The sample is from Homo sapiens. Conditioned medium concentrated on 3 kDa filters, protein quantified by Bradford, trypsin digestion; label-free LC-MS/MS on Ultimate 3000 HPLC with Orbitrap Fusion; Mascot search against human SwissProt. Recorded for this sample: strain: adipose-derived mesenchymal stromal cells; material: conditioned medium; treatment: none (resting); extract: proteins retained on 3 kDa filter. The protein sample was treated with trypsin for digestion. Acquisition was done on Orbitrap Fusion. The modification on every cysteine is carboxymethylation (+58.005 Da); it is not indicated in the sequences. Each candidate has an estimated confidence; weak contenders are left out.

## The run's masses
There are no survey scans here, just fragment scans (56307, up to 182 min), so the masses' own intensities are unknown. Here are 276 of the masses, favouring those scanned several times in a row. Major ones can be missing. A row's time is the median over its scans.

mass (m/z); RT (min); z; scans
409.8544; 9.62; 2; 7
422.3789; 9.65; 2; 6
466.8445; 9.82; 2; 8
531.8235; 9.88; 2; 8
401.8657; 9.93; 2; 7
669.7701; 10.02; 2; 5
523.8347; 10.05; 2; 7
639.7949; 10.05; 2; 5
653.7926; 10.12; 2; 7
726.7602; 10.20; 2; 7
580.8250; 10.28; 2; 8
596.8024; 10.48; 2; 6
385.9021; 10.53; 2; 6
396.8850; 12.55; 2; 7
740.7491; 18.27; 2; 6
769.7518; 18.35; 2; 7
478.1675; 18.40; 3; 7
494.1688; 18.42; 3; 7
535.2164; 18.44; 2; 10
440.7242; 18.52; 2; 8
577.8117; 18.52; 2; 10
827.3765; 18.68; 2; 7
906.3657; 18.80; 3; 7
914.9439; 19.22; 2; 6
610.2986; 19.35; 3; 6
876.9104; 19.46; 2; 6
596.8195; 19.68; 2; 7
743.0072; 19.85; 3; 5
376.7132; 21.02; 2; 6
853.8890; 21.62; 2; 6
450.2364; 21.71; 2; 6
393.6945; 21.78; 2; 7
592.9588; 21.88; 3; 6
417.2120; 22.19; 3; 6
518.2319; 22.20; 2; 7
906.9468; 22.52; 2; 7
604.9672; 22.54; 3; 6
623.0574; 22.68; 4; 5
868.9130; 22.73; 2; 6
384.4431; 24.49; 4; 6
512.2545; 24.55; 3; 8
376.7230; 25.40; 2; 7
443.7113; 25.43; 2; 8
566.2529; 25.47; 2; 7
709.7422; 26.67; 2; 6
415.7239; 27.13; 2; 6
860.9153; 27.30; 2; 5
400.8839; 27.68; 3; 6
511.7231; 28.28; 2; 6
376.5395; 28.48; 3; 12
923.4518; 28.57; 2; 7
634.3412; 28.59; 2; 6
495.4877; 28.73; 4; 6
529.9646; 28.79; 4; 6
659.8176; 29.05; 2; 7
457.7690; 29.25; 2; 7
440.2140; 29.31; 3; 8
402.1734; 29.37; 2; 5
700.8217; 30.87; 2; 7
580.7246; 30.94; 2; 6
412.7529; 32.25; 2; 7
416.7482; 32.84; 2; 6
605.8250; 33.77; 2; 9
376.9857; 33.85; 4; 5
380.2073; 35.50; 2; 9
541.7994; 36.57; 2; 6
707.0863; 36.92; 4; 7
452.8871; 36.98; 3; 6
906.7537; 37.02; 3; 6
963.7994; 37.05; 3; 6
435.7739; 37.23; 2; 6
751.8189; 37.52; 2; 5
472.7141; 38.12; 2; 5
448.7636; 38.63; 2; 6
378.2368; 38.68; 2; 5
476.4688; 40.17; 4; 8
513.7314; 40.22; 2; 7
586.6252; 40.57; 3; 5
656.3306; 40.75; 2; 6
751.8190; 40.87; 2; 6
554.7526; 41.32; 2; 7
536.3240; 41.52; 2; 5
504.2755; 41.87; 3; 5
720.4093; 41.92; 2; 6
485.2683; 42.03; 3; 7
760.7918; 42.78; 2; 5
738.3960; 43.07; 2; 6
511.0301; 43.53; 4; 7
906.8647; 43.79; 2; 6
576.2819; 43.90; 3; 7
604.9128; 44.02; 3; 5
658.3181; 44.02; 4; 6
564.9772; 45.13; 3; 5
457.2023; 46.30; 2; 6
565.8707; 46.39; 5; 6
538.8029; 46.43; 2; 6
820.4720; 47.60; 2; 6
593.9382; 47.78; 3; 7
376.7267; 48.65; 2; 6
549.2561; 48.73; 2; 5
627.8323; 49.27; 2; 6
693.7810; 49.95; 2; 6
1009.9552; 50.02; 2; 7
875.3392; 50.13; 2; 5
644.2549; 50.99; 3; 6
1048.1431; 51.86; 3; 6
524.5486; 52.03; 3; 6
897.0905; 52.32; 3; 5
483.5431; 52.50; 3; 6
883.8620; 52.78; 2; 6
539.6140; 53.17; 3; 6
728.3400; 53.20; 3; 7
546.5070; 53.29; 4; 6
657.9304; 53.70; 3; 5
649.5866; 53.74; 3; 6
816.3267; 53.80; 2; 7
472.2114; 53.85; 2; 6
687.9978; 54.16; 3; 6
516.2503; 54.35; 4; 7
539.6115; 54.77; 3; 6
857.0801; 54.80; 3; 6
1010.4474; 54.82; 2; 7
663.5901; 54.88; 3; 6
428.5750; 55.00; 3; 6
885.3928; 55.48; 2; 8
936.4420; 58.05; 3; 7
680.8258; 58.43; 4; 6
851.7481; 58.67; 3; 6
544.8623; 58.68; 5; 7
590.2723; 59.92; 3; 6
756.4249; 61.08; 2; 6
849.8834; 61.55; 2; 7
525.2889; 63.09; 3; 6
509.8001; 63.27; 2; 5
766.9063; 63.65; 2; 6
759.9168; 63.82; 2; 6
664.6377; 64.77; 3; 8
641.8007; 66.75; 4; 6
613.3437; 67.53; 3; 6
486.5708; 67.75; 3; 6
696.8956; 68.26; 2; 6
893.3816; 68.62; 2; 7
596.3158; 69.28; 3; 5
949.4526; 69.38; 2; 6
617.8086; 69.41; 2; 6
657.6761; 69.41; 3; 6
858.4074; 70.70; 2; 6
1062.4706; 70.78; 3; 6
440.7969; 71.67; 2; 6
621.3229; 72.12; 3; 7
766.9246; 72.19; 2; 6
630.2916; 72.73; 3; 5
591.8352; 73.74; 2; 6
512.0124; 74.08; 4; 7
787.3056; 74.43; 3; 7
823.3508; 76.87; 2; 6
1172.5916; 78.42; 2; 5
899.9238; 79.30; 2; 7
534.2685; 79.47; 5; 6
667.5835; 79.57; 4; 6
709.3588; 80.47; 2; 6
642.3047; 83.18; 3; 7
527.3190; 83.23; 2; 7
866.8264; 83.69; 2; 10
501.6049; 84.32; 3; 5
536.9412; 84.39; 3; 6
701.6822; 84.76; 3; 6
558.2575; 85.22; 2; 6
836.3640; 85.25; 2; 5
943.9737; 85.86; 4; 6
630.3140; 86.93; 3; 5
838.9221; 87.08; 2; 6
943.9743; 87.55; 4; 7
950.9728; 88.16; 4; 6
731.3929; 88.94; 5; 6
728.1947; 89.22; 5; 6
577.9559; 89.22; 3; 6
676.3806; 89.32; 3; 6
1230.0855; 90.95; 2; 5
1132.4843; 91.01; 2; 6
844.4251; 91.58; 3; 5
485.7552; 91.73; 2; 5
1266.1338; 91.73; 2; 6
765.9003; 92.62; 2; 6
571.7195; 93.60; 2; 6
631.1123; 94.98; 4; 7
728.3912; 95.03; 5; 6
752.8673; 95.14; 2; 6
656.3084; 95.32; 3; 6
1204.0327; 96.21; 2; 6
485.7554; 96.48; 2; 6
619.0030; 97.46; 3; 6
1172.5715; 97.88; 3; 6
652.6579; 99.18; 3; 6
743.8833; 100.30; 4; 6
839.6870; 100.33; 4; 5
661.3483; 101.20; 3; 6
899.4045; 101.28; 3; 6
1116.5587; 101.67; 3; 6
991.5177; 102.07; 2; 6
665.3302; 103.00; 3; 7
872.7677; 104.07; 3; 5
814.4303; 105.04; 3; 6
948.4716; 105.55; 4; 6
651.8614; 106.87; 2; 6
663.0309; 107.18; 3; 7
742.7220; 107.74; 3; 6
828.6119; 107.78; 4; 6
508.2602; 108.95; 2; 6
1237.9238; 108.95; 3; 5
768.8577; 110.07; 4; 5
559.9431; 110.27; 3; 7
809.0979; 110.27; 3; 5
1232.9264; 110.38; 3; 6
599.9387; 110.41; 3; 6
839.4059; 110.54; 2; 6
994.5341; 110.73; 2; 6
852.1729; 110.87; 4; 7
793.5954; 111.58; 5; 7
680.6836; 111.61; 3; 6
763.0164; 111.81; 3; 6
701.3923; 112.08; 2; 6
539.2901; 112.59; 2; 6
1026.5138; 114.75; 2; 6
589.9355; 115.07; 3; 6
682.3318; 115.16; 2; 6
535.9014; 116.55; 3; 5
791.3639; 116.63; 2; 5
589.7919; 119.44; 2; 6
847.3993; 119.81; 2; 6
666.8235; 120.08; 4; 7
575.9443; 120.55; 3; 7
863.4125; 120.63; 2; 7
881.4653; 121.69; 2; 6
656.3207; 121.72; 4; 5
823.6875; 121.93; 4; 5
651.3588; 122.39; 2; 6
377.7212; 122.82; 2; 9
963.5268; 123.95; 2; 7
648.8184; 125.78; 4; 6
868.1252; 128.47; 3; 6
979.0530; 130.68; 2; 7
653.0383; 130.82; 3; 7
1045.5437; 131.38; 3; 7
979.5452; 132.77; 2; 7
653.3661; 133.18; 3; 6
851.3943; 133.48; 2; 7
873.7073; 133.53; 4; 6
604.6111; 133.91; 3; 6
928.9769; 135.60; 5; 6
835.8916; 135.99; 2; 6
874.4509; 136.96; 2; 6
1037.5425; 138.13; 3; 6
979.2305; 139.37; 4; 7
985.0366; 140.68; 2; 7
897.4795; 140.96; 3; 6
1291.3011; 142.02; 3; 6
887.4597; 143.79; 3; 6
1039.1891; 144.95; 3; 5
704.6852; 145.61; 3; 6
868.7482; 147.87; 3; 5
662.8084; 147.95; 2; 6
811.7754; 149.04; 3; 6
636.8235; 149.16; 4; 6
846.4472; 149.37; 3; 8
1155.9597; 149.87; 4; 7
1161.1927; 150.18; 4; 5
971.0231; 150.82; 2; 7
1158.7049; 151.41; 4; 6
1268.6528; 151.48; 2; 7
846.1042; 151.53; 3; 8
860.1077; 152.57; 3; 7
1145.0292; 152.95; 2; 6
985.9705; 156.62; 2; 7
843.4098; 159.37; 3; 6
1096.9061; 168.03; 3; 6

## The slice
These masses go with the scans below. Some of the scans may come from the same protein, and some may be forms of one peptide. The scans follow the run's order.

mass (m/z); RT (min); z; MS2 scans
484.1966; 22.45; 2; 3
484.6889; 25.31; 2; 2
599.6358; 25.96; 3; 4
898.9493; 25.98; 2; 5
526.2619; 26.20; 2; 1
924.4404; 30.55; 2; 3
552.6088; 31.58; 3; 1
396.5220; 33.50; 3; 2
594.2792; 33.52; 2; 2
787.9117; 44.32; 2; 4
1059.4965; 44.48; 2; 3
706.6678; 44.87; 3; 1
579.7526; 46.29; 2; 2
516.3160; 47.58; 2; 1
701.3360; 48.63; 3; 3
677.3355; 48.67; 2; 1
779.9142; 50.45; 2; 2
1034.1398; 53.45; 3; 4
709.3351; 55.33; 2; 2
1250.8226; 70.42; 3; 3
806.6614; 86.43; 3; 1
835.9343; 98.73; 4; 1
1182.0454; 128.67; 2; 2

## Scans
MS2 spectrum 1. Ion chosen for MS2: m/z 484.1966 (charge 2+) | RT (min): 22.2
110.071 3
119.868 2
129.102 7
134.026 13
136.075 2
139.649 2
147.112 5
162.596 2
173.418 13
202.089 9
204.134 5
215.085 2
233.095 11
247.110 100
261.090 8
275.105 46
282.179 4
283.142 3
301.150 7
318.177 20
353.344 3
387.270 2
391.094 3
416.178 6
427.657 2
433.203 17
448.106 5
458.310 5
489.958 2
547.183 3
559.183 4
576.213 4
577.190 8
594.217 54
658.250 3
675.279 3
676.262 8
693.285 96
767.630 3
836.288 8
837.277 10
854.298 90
Candidate: ICVCDNGK (0.99)
Protein: Collagen alpha-1(I) chain (COL1A1, P02452)
Fragment matches: 129.102 y1-H2O, 147.112 y1, 204.134 y2, 233.095 internal-CV-CO, 247.110 a2, 261.090 internal-CV, 275.105 b2, 301.150 y3-NH3, 318.177 y3, 391.094 internal-CDN, 416.178 y4-NH3, 427.657 y7++, 433.203 y4, 577.190 y5-NH3, 594.217 y5, 675.279 y6-H2O, 676.262 y6-NH3, 693.285 y6, 836.288 y7-H2O, 837.277 y7-NH3, 854.298 y7

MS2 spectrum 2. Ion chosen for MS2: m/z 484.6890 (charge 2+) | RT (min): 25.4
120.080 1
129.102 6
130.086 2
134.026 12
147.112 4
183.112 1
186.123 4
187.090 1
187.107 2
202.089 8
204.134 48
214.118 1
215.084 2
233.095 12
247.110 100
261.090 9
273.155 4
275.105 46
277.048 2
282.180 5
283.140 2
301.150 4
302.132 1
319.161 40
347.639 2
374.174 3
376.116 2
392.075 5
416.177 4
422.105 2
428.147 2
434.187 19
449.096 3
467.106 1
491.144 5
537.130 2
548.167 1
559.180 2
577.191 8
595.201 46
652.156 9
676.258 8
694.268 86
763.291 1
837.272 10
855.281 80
Relative to scan 1, the neutral mass is about 0.98 Da heavier. Shared peaks include scan 1's b2, y1 and y2. Shifted by that mass: that scan's y3 to 319.161, y4 to 434.187, y5 to 595.201, y6 to 694.268, y7 to 855.281.
Candidate: ICVCDN(+0.98)GK (0.99)
Protein: Collagen alpha-1(I) chain (COL1A1, P02452)
Fragment matches: 129.102 y1-H2O, 130.086 y1-NH3, 147.112 y1, 186.123 y2-H2O, 187.107 y2-NH3, 204.134 y2, 233.095 internal-CV-CO, 247.110 a2, 261.090 internal-CV, 275.105 b2, 277.048 internal-CD, 301.150 y3-H2O, 302.132 y3-NH3, 319.161 y3, 347.639 y6++, 374.174 b3, 376.116 internal-VCD, 392.075 internal-CDN(+0.98), 416.177 y4-H2O, 422.105 internal-CVC, 428.147 y7++, 434.187 y4, 449.096 internal-CDN(+0.98)G, 491.144 internal-VCDN(+0.98), 537.130 internal-CVCD, 577.191 y5-H2O, 595.201 y5, 676.258 y6-H2O, 694.268 y6, 837.272 y7-H2O, 855.281 y7

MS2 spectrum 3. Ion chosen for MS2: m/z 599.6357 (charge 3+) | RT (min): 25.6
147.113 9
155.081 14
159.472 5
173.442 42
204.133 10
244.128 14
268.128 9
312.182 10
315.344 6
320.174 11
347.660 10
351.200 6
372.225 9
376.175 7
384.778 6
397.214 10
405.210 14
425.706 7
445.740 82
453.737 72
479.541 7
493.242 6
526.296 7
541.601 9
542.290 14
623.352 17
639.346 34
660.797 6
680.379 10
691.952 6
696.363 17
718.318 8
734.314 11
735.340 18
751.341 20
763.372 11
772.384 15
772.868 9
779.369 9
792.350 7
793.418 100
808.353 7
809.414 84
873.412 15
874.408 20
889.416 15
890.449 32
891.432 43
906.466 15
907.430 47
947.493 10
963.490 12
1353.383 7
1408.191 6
Candidate: VGPPGPSGNAGPP(+15.99)GPP(+15.99)GPAGK (0.70) or another sequence or form (0.30)
Protein: Collagen alpha-1(I) chain (COL1A1, P02452), if the peptide is right
Fragment matches: 147.113 y1, 155.081 internal-GP, 204.133 y2, 268.128 internal-GPP(+15.99), 320.174 y7++, 351.200 b4, 372.225 y4, 405.210 y9++, 453.737 y10++, 493.242 internal-PPGPSG, 542.290 y6, 639.346 y7, 696.363 y8, 763.372 b9, 772.384 y18++, 809.414 y9, 873.412 b11-H2O, 874.408 b11-NH3, 891.432 b11, 906.466 y10, 963.490 y11

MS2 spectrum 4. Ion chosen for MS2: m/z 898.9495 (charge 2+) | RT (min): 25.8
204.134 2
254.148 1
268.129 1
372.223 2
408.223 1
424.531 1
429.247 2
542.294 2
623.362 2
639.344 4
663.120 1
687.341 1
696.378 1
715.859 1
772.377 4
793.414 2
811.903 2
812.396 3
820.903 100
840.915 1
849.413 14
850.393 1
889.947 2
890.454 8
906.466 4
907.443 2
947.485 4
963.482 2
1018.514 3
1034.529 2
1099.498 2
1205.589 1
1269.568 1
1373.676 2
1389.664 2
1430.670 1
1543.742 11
Candidate: VGPPGPSGNAGPP(+15.99)GPP(+15.99)GPAGK (0.35) or VGPPGPSGNAGP(+15.99)PGPP(+15.99)GPAGK (0.30) or VGPP(+15.99)GPSGNAGPPGPP(+15.99)GPAGK (0.10) or another sequence or form (0.25)
The fragments leave the site open.
Protein: Collagen alpha-1(I) chain (COL1A1, P02452), if the peptide is right
Fragment matches for the leading candidate: 204.134 y2, 254.148 b3, 268.129 internal-GPP(+15.99), 372.223 y4, 408.223 b5, 429.247 y5, 542.294 y6, 639.344 y7, 772.377 y18++, 811.903 y19-H2O++, 812.396 y19-NH3++, 820.903 y19++, 849.413 y20++, 889.947 precursor-H2O++, 906.466 y10, 963.482 y11, 1034.529 y12, 1205.589 y14, 1389.664 y16, 1543.742 y18

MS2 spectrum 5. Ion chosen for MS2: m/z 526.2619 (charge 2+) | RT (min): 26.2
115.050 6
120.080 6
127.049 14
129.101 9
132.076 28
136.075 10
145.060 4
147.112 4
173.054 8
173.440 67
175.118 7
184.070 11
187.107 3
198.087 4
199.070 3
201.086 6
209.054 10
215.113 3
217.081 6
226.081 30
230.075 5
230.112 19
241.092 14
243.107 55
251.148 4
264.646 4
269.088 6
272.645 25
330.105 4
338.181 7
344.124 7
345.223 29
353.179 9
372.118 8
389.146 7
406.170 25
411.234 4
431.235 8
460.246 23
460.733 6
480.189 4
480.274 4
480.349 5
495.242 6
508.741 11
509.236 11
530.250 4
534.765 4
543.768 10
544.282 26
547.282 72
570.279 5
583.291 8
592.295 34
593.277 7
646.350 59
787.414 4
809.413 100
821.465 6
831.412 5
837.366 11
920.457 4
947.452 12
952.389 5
Candidate: NQYVSN(+0.98)GLR (0.99)
Protein: Spondin-2 (SPON2, Q9BUD6)
Fragment matches: 136.075 imm Y, 145.060 internal-N(+0.98)G-CO, 173.054 internal-N(+0.98)G, 175.118 y1, 187.107 internal-VS, 215.113 a2, 226.081 b2-NH3, 243.107 b2, 345.223 y3, 389.146 b3-NH3, 406.170 b3, 460.246 y4, 530.250 y5-NH3, 547.282 y5, 646.350 y6, 809.413 y7

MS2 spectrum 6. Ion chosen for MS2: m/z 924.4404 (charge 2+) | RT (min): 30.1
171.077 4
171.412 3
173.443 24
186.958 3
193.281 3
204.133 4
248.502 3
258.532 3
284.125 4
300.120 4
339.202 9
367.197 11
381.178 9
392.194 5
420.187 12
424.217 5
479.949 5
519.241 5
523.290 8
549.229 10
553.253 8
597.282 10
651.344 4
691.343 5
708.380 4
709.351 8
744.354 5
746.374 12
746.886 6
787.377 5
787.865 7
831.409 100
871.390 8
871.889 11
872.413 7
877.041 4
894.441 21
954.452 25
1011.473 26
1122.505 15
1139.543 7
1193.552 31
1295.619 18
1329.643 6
Candidate: GEP(+15.99)GPVGVQGPP(+15.99)GPAGEEGK (0.35) or another sequence or form (0.65)
Protein: Collagen alpha-1(I) chain (COL1A1, P02452), if the peptide is right
Fragment matches: 171.077 internal-P(+15.99)G, 204.133 y2, 300.120 b3, 367.197 internal-P(+15.99)GPV, 424.217 internal-P(+15.99)GPVG, 519.241 y5, 523.290 internal-P(+15.99)GPVGV, 691.343 b8-H2O, 709.351 b8, 744.354 y8, 746.374 y16++, 831.409 y18++, 894.441 b10, 954.452 y10, 1011.473 y11, 1122.505 y12-NH3, 1139.543 y12, 1295.619 y14, 1329.643 b15

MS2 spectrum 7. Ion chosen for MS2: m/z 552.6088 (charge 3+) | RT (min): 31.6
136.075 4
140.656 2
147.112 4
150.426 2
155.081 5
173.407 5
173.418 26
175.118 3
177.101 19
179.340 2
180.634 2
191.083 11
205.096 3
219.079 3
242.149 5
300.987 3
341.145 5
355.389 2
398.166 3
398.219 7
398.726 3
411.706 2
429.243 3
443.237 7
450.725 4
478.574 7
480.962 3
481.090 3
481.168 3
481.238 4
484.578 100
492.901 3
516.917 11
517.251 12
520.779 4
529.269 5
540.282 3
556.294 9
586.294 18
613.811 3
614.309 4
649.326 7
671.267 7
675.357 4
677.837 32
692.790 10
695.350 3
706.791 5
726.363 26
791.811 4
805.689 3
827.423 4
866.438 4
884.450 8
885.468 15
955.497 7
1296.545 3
Candidate: GFPGADGVAGP(+15.99)KGPAGER (0.75) or another sequence or form (0.25)
Protein: Collagen alpha-1(I) chain (COL1A1, P02452), if the peptide is right
Fragment matches: 175.118 y1, 177.101 a2, 205.096 b2, 341.145 internal-PGAD, 398.166 internal-PGADG, 484.578 y16+++, 529.269 y5, 556.294 y12++, 586.294 y6, 613.811 y13++, 614.309 y13++ 13C, 649.326 y14++, 677.837 y15++, 726.363 y16++, 827.423 y8, 866.438 y9-H2O, 884.450 y9, 955.497 y10

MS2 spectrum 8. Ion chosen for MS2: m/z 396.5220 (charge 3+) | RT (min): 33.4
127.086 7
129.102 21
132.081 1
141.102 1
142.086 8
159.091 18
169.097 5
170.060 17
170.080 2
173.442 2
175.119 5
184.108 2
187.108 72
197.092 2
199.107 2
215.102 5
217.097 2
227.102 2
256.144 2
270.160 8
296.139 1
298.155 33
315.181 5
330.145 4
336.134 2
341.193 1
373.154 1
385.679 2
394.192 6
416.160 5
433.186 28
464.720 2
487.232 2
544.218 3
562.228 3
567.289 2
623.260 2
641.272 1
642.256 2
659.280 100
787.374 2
Candidate: DVWKPEPCR (0.99)
Protein: Collagen alpha-1(I) chain (COL1A1, P02452) (or a close relative)
Fragment matches: 159.091 imm W, 175.119 y1, 187.108 a2, 197.092 b2-H2O, 199.107 internal-PE-CO, 215.102 b2, 217.097 y3++, 227.102 internal-PE, 315.181 internal-WK, 330.145 y5++, 336.134 y2, 385.679 y6-NH3++, 394.192 y6++, 416.160 y3-NH3, 433.186 y3, 487.232 y7++, 544.218 y4-H2O, 562.228 y4, 641.272 y5-H2O, 642.256 y5-NH3, 659.280 y5, 787.374 y6

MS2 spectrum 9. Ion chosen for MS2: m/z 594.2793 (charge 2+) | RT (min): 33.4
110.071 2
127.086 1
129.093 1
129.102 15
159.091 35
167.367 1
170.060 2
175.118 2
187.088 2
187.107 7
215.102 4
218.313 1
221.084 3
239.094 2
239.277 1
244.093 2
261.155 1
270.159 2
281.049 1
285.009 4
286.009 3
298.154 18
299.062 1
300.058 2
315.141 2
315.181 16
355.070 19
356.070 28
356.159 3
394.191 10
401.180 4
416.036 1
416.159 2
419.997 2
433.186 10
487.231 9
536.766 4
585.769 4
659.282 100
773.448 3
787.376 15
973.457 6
The same neutral mass as scan 8, at another charge and at about the same time. The peaks in common include scan 8's b2, y1, y3, y5, y6, y6++ and y7++.
Candidate: DVWKPEPCR (0.99)
Protein: Collagen alpha-1(I) chain (COL1A1, P02452) (or a close relative)
Fragment matches: 159.091 imm W, 175.118 y1, 187.107 a2, 215.102 b2, 315.181 internal-WK, 394.191 y6++, 401.180 b3, 416.159 y3-NH3, 433.186 y3, 487.231 y7++, 536.766 y8++, 585.769 precursor-NH3++, 659.282 y5, 787.376 y6, 973.457 y7

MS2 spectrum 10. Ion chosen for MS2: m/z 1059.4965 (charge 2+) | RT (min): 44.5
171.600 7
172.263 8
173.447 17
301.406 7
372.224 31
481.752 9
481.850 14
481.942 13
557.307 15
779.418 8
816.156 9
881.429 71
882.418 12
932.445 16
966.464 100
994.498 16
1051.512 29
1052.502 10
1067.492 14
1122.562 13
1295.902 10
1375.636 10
Candidate: GEP(+15.99)GPP(+15.99)GPAGFAGPPGADGQPGAK (0.35) or another sequence or form (0.65)
Protein: Collagen alpha-1(I) chain (COL1A1, P02452), if the peptide is right
Fragment matches: 372.224 y4, 557.307 y6, 881.429 y20++, 966.464 y22++, 994.498 y11, 1051.512 y12, 1067.492 b12, 1122.562 y13, 1375.636 b16

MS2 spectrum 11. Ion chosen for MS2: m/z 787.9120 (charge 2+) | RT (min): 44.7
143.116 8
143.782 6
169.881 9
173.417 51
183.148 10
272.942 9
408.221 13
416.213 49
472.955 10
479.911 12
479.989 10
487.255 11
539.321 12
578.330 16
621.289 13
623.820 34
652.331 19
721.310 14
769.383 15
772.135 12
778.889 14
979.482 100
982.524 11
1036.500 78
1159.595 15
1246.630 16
Candidate: GLTGPIGPP(+15.99)GPAGAPGDK (0.35) or another sequence or form (0.65)
Protein: Collagen alpha-1(I) chain (COL1A1, P02452), if the peptide is right
Fragment matches: 143.116 a2, 408.221 b5-H2O, 416.213 y4, 487.255 y5, 539.321 b6, 578.330 b7-H2O, 623.820 y14++, 652.331 y15++, 769.383 y9, 979.482 y11, 1036.500 y12, 1159.595 b14, 1246.630 y14

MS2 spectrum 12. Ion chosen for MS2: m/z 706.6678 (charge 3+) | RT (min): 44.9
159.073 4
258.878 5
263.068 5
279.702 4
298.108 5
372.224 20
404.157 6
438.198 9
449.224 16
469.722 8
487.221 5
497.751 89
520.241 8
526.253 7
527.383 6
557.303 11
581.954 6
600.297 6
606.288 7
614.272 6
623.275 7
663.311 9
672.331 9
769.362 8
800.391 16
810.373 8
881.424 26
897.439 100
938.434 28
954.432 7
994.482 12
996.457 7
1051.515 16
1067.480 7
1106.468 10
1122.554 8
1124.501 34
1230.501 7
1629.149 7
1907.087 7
Candidate: GEP(+15.99)GPP(+15.99)GPAGFAGPPGADGQPGAK (0.30) or another sequence or form (0.70)
Protein: Collagen alpha-1(I) chain (COL1A1, P02452), if the peptide is right
Fragment matches: 372.224 y4, 438.198 internal-P(+15.99)GPP(+15.99)G, 449.224 y10++, 497.751 y11++, 557.303 y6, 672.331 y7, 800.391 y9, 881.424 y20++, 897.439 y10, 1051.515 y12, 1067.480 b12, 1122.554 y13, 1124.501 b13

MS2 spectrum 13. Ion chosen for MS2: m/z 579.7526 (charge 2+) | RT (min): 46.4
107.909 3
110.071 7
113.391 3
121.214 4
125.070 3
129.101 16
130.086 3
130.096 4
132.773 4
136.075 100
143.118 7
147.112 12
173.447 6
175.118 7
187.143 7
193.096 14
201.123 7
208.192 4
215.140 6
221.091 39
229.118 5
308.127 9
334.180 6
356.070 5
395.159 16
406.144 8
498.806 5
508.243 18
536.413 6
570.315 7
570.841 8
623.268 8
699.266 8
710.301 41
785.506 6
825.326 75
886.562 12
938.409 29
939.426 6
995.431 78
Candidate: YGLDSDLSCK (0.99)
Protein: Pigment epithelium-derived factor (SERPINF1, P36955)
Fragment matches: 129.101 y1-H2O, 130.086 y1-NH3, 136.075 imm Y, 147.112 y1, 193.096 a2, 201.123 internal-LS, 221.091 b2, 229.118 internal-LD, 308.127 y2, 334.180 b3, 395.159 y3, 508.243 y4, 623.268 y5, 710.301 y6, 825.326 y7, 938.409 y8, 995.431 y9

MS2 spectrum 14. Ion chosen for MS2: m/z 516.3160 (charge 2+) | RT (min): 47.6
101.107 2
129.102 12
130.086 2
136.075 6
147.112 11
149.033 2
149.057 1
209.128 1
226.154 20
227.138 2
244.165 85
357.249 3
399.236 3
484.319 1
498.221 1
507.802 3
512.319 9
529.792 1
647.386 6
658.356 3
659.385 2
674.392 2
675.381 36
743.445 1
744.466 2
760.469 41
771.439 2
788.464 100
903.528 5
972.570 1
Candidate: LLERYIPK (0.95)
Protein: Ankyrin repeat domain-containing protein 31 (ANKRD31, Q8N7Z5)
Fragment matches: 101.107 imm K, 129.102 y1-H2O, 130.086 y1-NH3, 136.075 imm Y, 147.112 y1, 226.154 y2-H2O, 227.138 y2-NH3, 244.165 y2, 357.249 y3, 399.236 internal-LER, 507.802 precursor-NH3++, 512.319 b4, 647.386 a5, 658.356 b5-NH3, 659.385 y5-NH3, 675.381 b5, 760.469 a6, 771.439 b6-NH3, 788.464 b6

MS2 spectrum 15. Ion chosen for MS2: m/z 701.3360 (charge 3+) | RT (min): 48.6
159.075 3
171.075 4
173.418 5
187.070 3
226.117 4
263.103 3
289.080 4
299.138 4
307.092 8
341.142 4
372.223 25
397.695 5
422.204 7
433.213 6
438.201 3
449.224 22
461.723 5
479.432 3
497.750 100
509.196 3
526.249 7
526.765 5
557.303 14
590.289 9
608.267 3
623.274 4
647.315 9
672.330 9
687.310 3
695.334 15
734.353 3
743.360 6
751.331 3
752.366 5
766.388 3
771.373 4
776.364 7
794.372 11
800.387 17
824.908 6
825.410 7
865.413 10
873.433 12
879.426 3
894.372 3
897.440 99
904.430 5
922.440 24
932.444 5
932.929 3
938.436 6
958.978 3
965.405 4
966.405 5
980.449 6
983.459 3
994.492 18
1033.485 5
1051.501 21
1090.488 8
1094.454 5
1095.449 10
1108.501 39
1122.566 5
Candidate: GEP(+15.99)GPPGPAGFAGPPGADGQPGAK (0.50) or GEPGPP(+15.99)GPAGFAGPPGADGQPGAK (0.15) or another sequence or form (0.35)
The fragments leave the site open.
Protein: Collagen alpha-1(I) chain (COL1A1, P02452), if the peptide is right
Fragment matches for the leading candidate: 159.075 a2, 171.075 internal-P(+15.99)G, 187.070 b2, 226.117 internal-QP, 341.142 internal-PGAD, 372.223 y4, 422.204 internal-P(+15.99)GPPG, 438.201 internal-PPGAD, 449.224 y10++, 497.750 y11++, 557.303 y6, 608.267 b7, 672.330 y7, 687.310 b8-H2O, 695.334 precursor-H2O+++, 743.360 y8, 776.364 b9, 800.387 y9, 824.908 y19++, 825.410 y19++ 13C, 873.433 y20++, 879.426 y10-H2O, 897.440 y10, 980.449 b11, 994.492 y11, 1051.501 precursor++, 1090.488 b13-H2O, 1108.501 b13

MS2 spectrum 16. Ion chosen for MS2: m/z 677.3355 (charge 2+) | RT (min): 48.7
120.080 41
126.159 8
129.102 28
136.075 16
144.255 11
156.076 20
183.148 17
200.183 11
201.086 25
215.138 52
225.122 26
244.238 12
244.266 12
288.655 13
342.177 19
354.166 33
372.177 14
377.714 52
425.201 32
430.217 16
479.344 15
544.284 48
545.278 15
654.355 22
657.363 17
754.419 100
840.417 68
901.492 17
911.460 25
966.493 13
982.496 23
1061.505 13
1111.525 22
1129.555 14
Candidate: EIEAAGEALQSVH (0.99)
Protein: Spondin-2 (SPON2, Q9BUD6)
Fragment matches: 156.076 y1, 201.086 internal-EA, 215.138 a2, 225.122 b2-H2O, 342.177 y3, 354.166 b3-H2O, 372.177 b3, 425.201 b4-H2O, 654.355 y6, 840.417 y8, 911.460 y9, 982.496 y10, 1111.525 y11

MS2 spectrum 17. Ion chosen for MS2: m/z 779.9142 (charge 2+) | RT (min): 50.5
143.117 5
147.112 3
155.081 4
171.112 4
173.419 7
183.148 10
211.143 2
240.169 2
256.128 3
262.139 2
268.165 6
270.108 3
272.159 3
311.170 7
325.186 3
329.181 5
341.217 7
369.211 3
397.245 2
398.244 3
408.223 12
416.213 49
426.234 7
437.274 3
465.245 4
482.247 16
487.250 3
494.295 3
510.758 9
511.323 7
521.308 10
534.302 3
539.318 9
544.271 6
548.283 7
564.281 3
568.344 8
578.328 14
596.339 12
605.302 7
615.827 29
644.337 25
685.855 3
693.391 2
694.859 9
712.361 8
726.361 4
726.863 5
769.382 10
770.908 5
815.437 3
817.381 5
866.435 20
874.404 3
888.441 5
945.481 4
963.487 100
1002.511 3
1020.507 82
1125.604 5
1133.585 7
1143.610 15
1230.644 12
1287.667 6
Candidate: GLTGPIGPPGPAGAPGDK (0.99)
Protein: Collagen alpha-1(I) chain (COL1A1, P02452)
Fragment matches: 143.117 a2, 147.112 y1, 155.081 internal-GP, 171.112 b2, 183.148 internal-PI-CO, 211.143 internal-PI, 256.128 internal-TGP, 262.139 y2, 268.165 internal-GPI, 270.108 internal-PGD, 272.159 b3, 311.170 b4-H2O, 325.186 internal-GPIG, 329.181 b4, 369.211 internal-LTGP, 408.223 b5-H2O, 416.213 y4, 426.234 b5, 482.247 y11++, 487.250 y5, 510.758 y12++, 511.323 a6, 521.308 b6-H2O, 539.318 b6, 544.271 y6, 568.344 a7, 578.328 b7-H2O, 596.339 b7, 615.827 y14++, 644.337 y15++, 685.855 y16-H2O++, 693.391 b8, 694.859 y16++, 712.361 y8, 769.382 y9, 770.908 precursor-H2O++, 866.435 y10, 945.481 y11-H2O, 963.487 y11, 1020.507 y12, 1125.604 b14-H2O, 1133.585 y13, 1143.610 b14, 1230.644 y14, 1287.667 y15

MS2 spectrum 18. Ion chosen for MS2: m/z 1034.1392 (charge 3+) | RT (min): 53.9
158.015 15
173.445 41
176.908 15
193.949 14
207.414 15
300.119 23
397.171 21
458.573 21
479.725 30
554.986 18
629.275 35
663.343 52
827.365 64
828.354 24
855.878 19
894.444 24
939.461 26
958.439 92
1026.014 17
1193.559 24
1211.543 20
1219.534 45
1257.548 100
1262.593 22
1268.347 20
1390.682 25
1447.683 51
Candidate: GLP(+15.99)GPPGAP(+15.99)GPQGFQGPP(+15.99)GEP(+15.99)GEP(+15.99)GASGP(+15.99)MGPR (0.25) or GLP(+15.99)GPPGAP(+15.99)GPQGFQGP(+15.99)PGEP(+15.99)GEP(+15.99)GASGPM(+15.99)GPR (0.05) or another sequence or form (0.70)
The fragments leave the site open.
Protein: Collagen alpha-1(I) chain (COL1A1, P02452), if the peptide is right
Fragment matches for the leading candidate: 300.119 internal-P(+15.99)GE, 397.171 internal-PP(+15.99)GE, 479.725 y10++, 629.275 y13++, 663.343 b8, 827.365 y17++, 828.354 y9-NH3, 855.878 y18++, 958.439 y10, 1219.534 y25++, 1257.548 y13, 1262.593 b14, 1390.682 b15, 1447.683 b16

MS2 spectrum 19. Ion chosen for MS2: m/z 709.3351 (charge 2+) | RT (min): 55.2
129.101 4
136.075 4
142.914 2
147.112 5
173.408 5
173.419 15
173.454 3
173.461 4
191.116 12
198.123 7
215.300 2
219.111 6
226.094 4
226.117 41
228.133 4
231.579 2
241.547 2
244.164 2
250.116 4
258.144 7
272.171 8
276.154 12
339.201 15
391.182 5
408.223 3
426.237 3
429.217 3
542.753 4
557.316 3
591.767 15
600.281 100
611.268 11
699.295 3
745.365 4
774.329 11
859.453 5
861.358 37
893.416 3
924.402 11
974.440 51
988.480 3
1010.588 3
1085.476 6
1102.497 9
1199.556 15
Candidate: FAPQLSYGYDEK (0.99)
Protein: Collagen alpha-1(I) chain (COL1A1, P02452)
Fragment matches: 129.101 y1-H2O, 136.075 imm Y, 147.112 y1, 191.116 a2, 198.123 internal-PQ-CO, 219.111 b2, 226.117 internal-PQ, 258.144 y2-H2O, 276.154 y2, 339.201 internal-PQL, 391.182 y3, 426.237 internal-PQLS, 542.753 y9-H2O++, 591.767 y10-NH3++, 600.281 y10++, 611.268 y5, 774.329 y6, 861.358 y7, 974.440 y8, 1085.476 y9-NH3, 1102.497 y9, 1199.556 y10

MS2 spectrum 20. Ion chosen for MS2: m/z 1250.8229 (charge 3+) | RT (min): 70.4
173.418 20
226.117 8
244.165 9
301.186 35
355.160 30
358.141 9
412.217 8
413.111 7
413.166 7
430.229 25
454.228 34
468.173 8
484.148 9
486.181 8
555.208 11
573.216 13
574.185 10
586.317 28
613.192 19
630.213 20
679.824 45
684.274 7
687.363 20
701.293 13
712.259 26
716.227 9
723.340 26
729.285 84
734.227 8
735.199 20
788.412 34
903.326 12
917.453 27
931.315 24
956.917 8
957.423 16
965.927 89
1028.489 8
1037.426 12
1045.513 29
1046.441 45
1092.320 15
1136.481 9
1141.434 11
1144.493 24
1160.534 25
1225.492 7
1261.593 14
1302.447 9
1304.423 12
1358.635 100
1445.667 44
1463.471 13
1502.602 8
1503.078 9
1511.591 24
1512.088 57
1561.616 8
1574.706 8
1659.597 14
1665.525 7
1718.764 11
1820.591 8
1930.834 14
Candidate: NCPGAEVPEGECCPVCPDGSESPTDQETTGVEGPK (0.99)
Protein: Collagen alpha-1(I) chain (COL1A1, P02452)
Fragment matches: 226.117 internal-PGA, 244.165 y2, 301.186 y3, 355.160 internal-PGAE, 358.141 internal-CPV, 412.217 y4-H2O, 413.111 b4-NH3, 413.166 internal-PEGE, 430.229 y4, 454.228 internal-PGAEV, 484.148 b5-NH3, 486.181 internal-PDGSE, 573.216 internal-PDGSES, 586.317 y6, 613.192 b6-NH3, 630.213 b6, 679.824 y13++, 687.363 y7, 701.293 a7, 712.259 b7-NH3, 723.340 y14++, 729.285 b7, 788.412 y8, 917.453 y9, 956.917 y19-H2O++, 957.423 y19-H2O++ 13C, 965.927 y19++, 1028.489 y10-NH3, 1037.426 y20-H2O++, 1045.513 y10, 1046.441 y20++, 1141.434 b11, 1144.493 y22++, 1160.534 y11, 1261.593 y12, 1302.447 b12, 1358.635 y13, 1445.667 y14, 1463.471 b13, 1503.078 y28-NH3++, 1511.591 y28++, 1512.088 y28++ 13C, 1574.706 y15, 1659.597 b15, 1718.764 y17, 1820.591 b16, 1930.834 y19

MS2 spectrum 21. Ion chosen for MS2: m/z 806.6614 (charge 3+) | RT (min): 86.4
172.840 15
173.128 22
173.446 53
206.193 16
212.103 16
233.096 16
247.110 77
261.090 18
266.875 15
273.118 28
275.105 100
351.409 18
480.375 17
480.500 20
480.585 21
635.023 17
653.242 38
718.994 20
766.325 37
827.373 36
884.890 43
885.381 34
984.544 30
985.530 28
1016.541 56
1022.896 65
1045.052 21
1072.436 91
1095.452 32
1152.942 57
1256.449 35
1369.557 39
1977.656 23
Compared with scan 2, the neutral mass is about 1449.60 Da heavier. The peaks in common include scan 2's b2. Shifted by that mass, divided by the ion's charge: scan 2's y6++ to 1072.436 (y18++ here), y7++ to 1152.942 (y19++ here).
Candidate: ICVCDN(+0.98)GKVLCDDVICDETK (0.98)
Protein: Collagen alpha-1(I) chain (COL1A1, P02452)
Fragment matches: 233.096 internal-CV-CO, 247.110 a2, 261.090 internal-CV, 275.105 b2, 653.242 y5, 766.325 y6, 827.373 y14++, 884.890 y15++, 1022.896 y17++, 1072.436 y18++, 1095.452 y9, 1152.942 y19++, 1256.449 y10, 1369.557 y11

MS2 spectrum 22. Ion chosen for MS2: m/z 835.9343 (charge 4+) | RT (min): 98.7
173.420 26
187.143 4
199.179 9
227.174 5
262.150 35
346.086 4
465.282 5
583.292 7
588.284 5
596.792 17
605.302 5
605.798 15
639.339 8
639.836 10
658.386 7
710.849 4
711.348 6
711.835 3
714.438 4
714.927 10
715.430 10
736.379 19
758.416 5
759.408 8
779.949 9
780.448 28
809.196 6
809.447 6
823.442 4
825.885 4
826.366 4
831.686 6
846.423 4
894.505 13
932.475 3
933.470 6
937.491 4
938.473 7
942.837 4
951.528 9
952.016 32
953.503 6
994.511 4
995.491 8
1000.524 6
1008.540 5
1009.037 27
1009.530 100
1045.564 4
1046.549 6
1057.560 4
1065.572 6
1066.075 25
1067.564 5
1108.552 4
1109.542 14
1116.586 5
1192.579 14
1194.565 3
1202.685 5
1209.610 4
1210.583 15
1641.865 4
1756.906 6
Candidate: unassigned

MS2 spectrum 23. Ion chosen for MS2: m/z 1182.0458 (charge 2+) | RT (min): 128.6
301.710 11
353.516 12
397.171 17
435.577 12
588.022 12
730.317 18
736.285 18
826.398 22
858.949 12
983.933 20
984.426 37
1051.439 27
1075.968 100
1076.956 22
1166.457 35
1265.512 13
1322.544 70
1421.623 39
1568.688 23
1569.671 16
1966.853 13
Candidate: IVPSPDWFVGVDSLDLCDGDR (0.90)
Protein: Spondin-2 (SPON2, Q9BUD6)
Fragment matches: 397.171 internal-PSPD, 730.317 internal-PSPDWF, 736.285 y6, 983.933 y17++, 984.426 y17++ 13C, 1051.439 y9, 1075.968 y19++, 1166.457 y10, 1265.512 y11, 1322.544 y12, 1421.623 y13, 1568.688 y14, 1966.853 y17

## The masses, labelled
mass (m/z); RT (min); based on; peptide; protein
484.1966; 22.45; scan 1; ICVCDNGK; COL1A1
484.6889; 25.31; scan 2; ICVCDN(+0.98)GK; COL1A1
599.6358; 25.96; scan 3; VGPPGPSGNAGPP(+15.99)GPP(+15.99)GPAGK (uncertain); COL1A1, if the peptide is right
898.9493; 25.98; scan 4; VGPPGPSGNAGPP(+15.99)GPP(+15.99)GPAGK (only a guess); COL1A1, if the peptide is right
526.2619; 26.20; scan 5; NQYVSN(+0.98)GLR; SPON2
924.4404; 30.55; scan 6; GEP(+15.99)GPVGVQGPP(+15.99)GPAGEEGK (only a guess); COL1A1, if the peptide is right
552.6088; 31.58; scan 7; GFPGADGVAGP(+15.99)KGPAGER (uncertain); COL1A1, if the peptide is right
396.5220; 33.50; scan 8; DVWKPEPCR; COL1A1 (or a close relative)
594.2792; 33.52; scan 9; DVWKPEPCR; COL1A1 (or a close relative)
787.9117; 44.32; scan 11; GLTGPIGPP(+15.99)GPAGAPGDK (only a guess); COL1A1, if the peptide is right
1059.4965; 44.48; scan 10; GEP(+15.99)GPP(+15.99)GPAGFAGPPGADGQPGAK (only a guess); COL1A1, if the peptide is right
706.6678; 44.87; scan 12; GEP(+15.99)GPP(+15.99)GPAGFAGPPGADGQPGAK (only a guess); COL1A1, if the peptide is right
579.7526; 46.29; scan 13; YGLDSDLSCK; SERPINF1
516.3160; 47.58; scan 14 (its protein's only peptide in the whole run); LLERYIPK; ANKRD31 (rests on one peptide)
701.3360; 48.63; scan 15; GEP(+15.99)GPPGPAGFAGPPGADGQPGAK (uncertain); COL1A1, if the peptide is right
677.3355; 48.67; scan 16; EIEAAGEALQSVH; SPON2
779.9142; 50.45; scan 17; GLTGPIGPPGPAGAPGDK; COL1A1
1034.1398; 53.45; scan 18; GLP(+15.99)GPPGAP(+15.99)GPQGFQGPP(+15.99)GEP(+15.99)GEP(+15.99)GASGP(+15.99)MGPR (only a guess); COL1A1, if the peptide is right
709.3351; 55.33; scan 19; FAPQLSYGYDEK; COL1A1
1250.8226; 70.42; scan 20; NCPGAEVPEGECCPVCPDGSESPTDQETTGVEGPK; COL1A1
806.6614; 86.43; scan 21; ICVCDN(+0.98)GKVLCDDVICDETK; COL1A1
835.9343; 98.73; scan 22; unknown; -
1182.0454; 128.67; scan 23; IVPSPDWFVGVDSLDLCDGDR; SPON2

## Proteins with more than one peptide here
- Scans 1, 2, 8, 9, 17, 19, 20 and 21: 6 peptides of Collagen alpha-1(I) chain (COL1A1, P02452). These scans cover residues 51-114, 159-170 and 764-781 of its 1464 residues. 1 of the peptides could also come from a close relative. Scans 3, 4, 6, 7, 10, 11, 12, 15 and 18 may belong here too.
- Scans 5, 16 and 23: 3 peptides of Spondin-2 (SPON2, Q9BUD6). These scans cover residues 87-95, 109-121 and 155-175 of its 331 residues.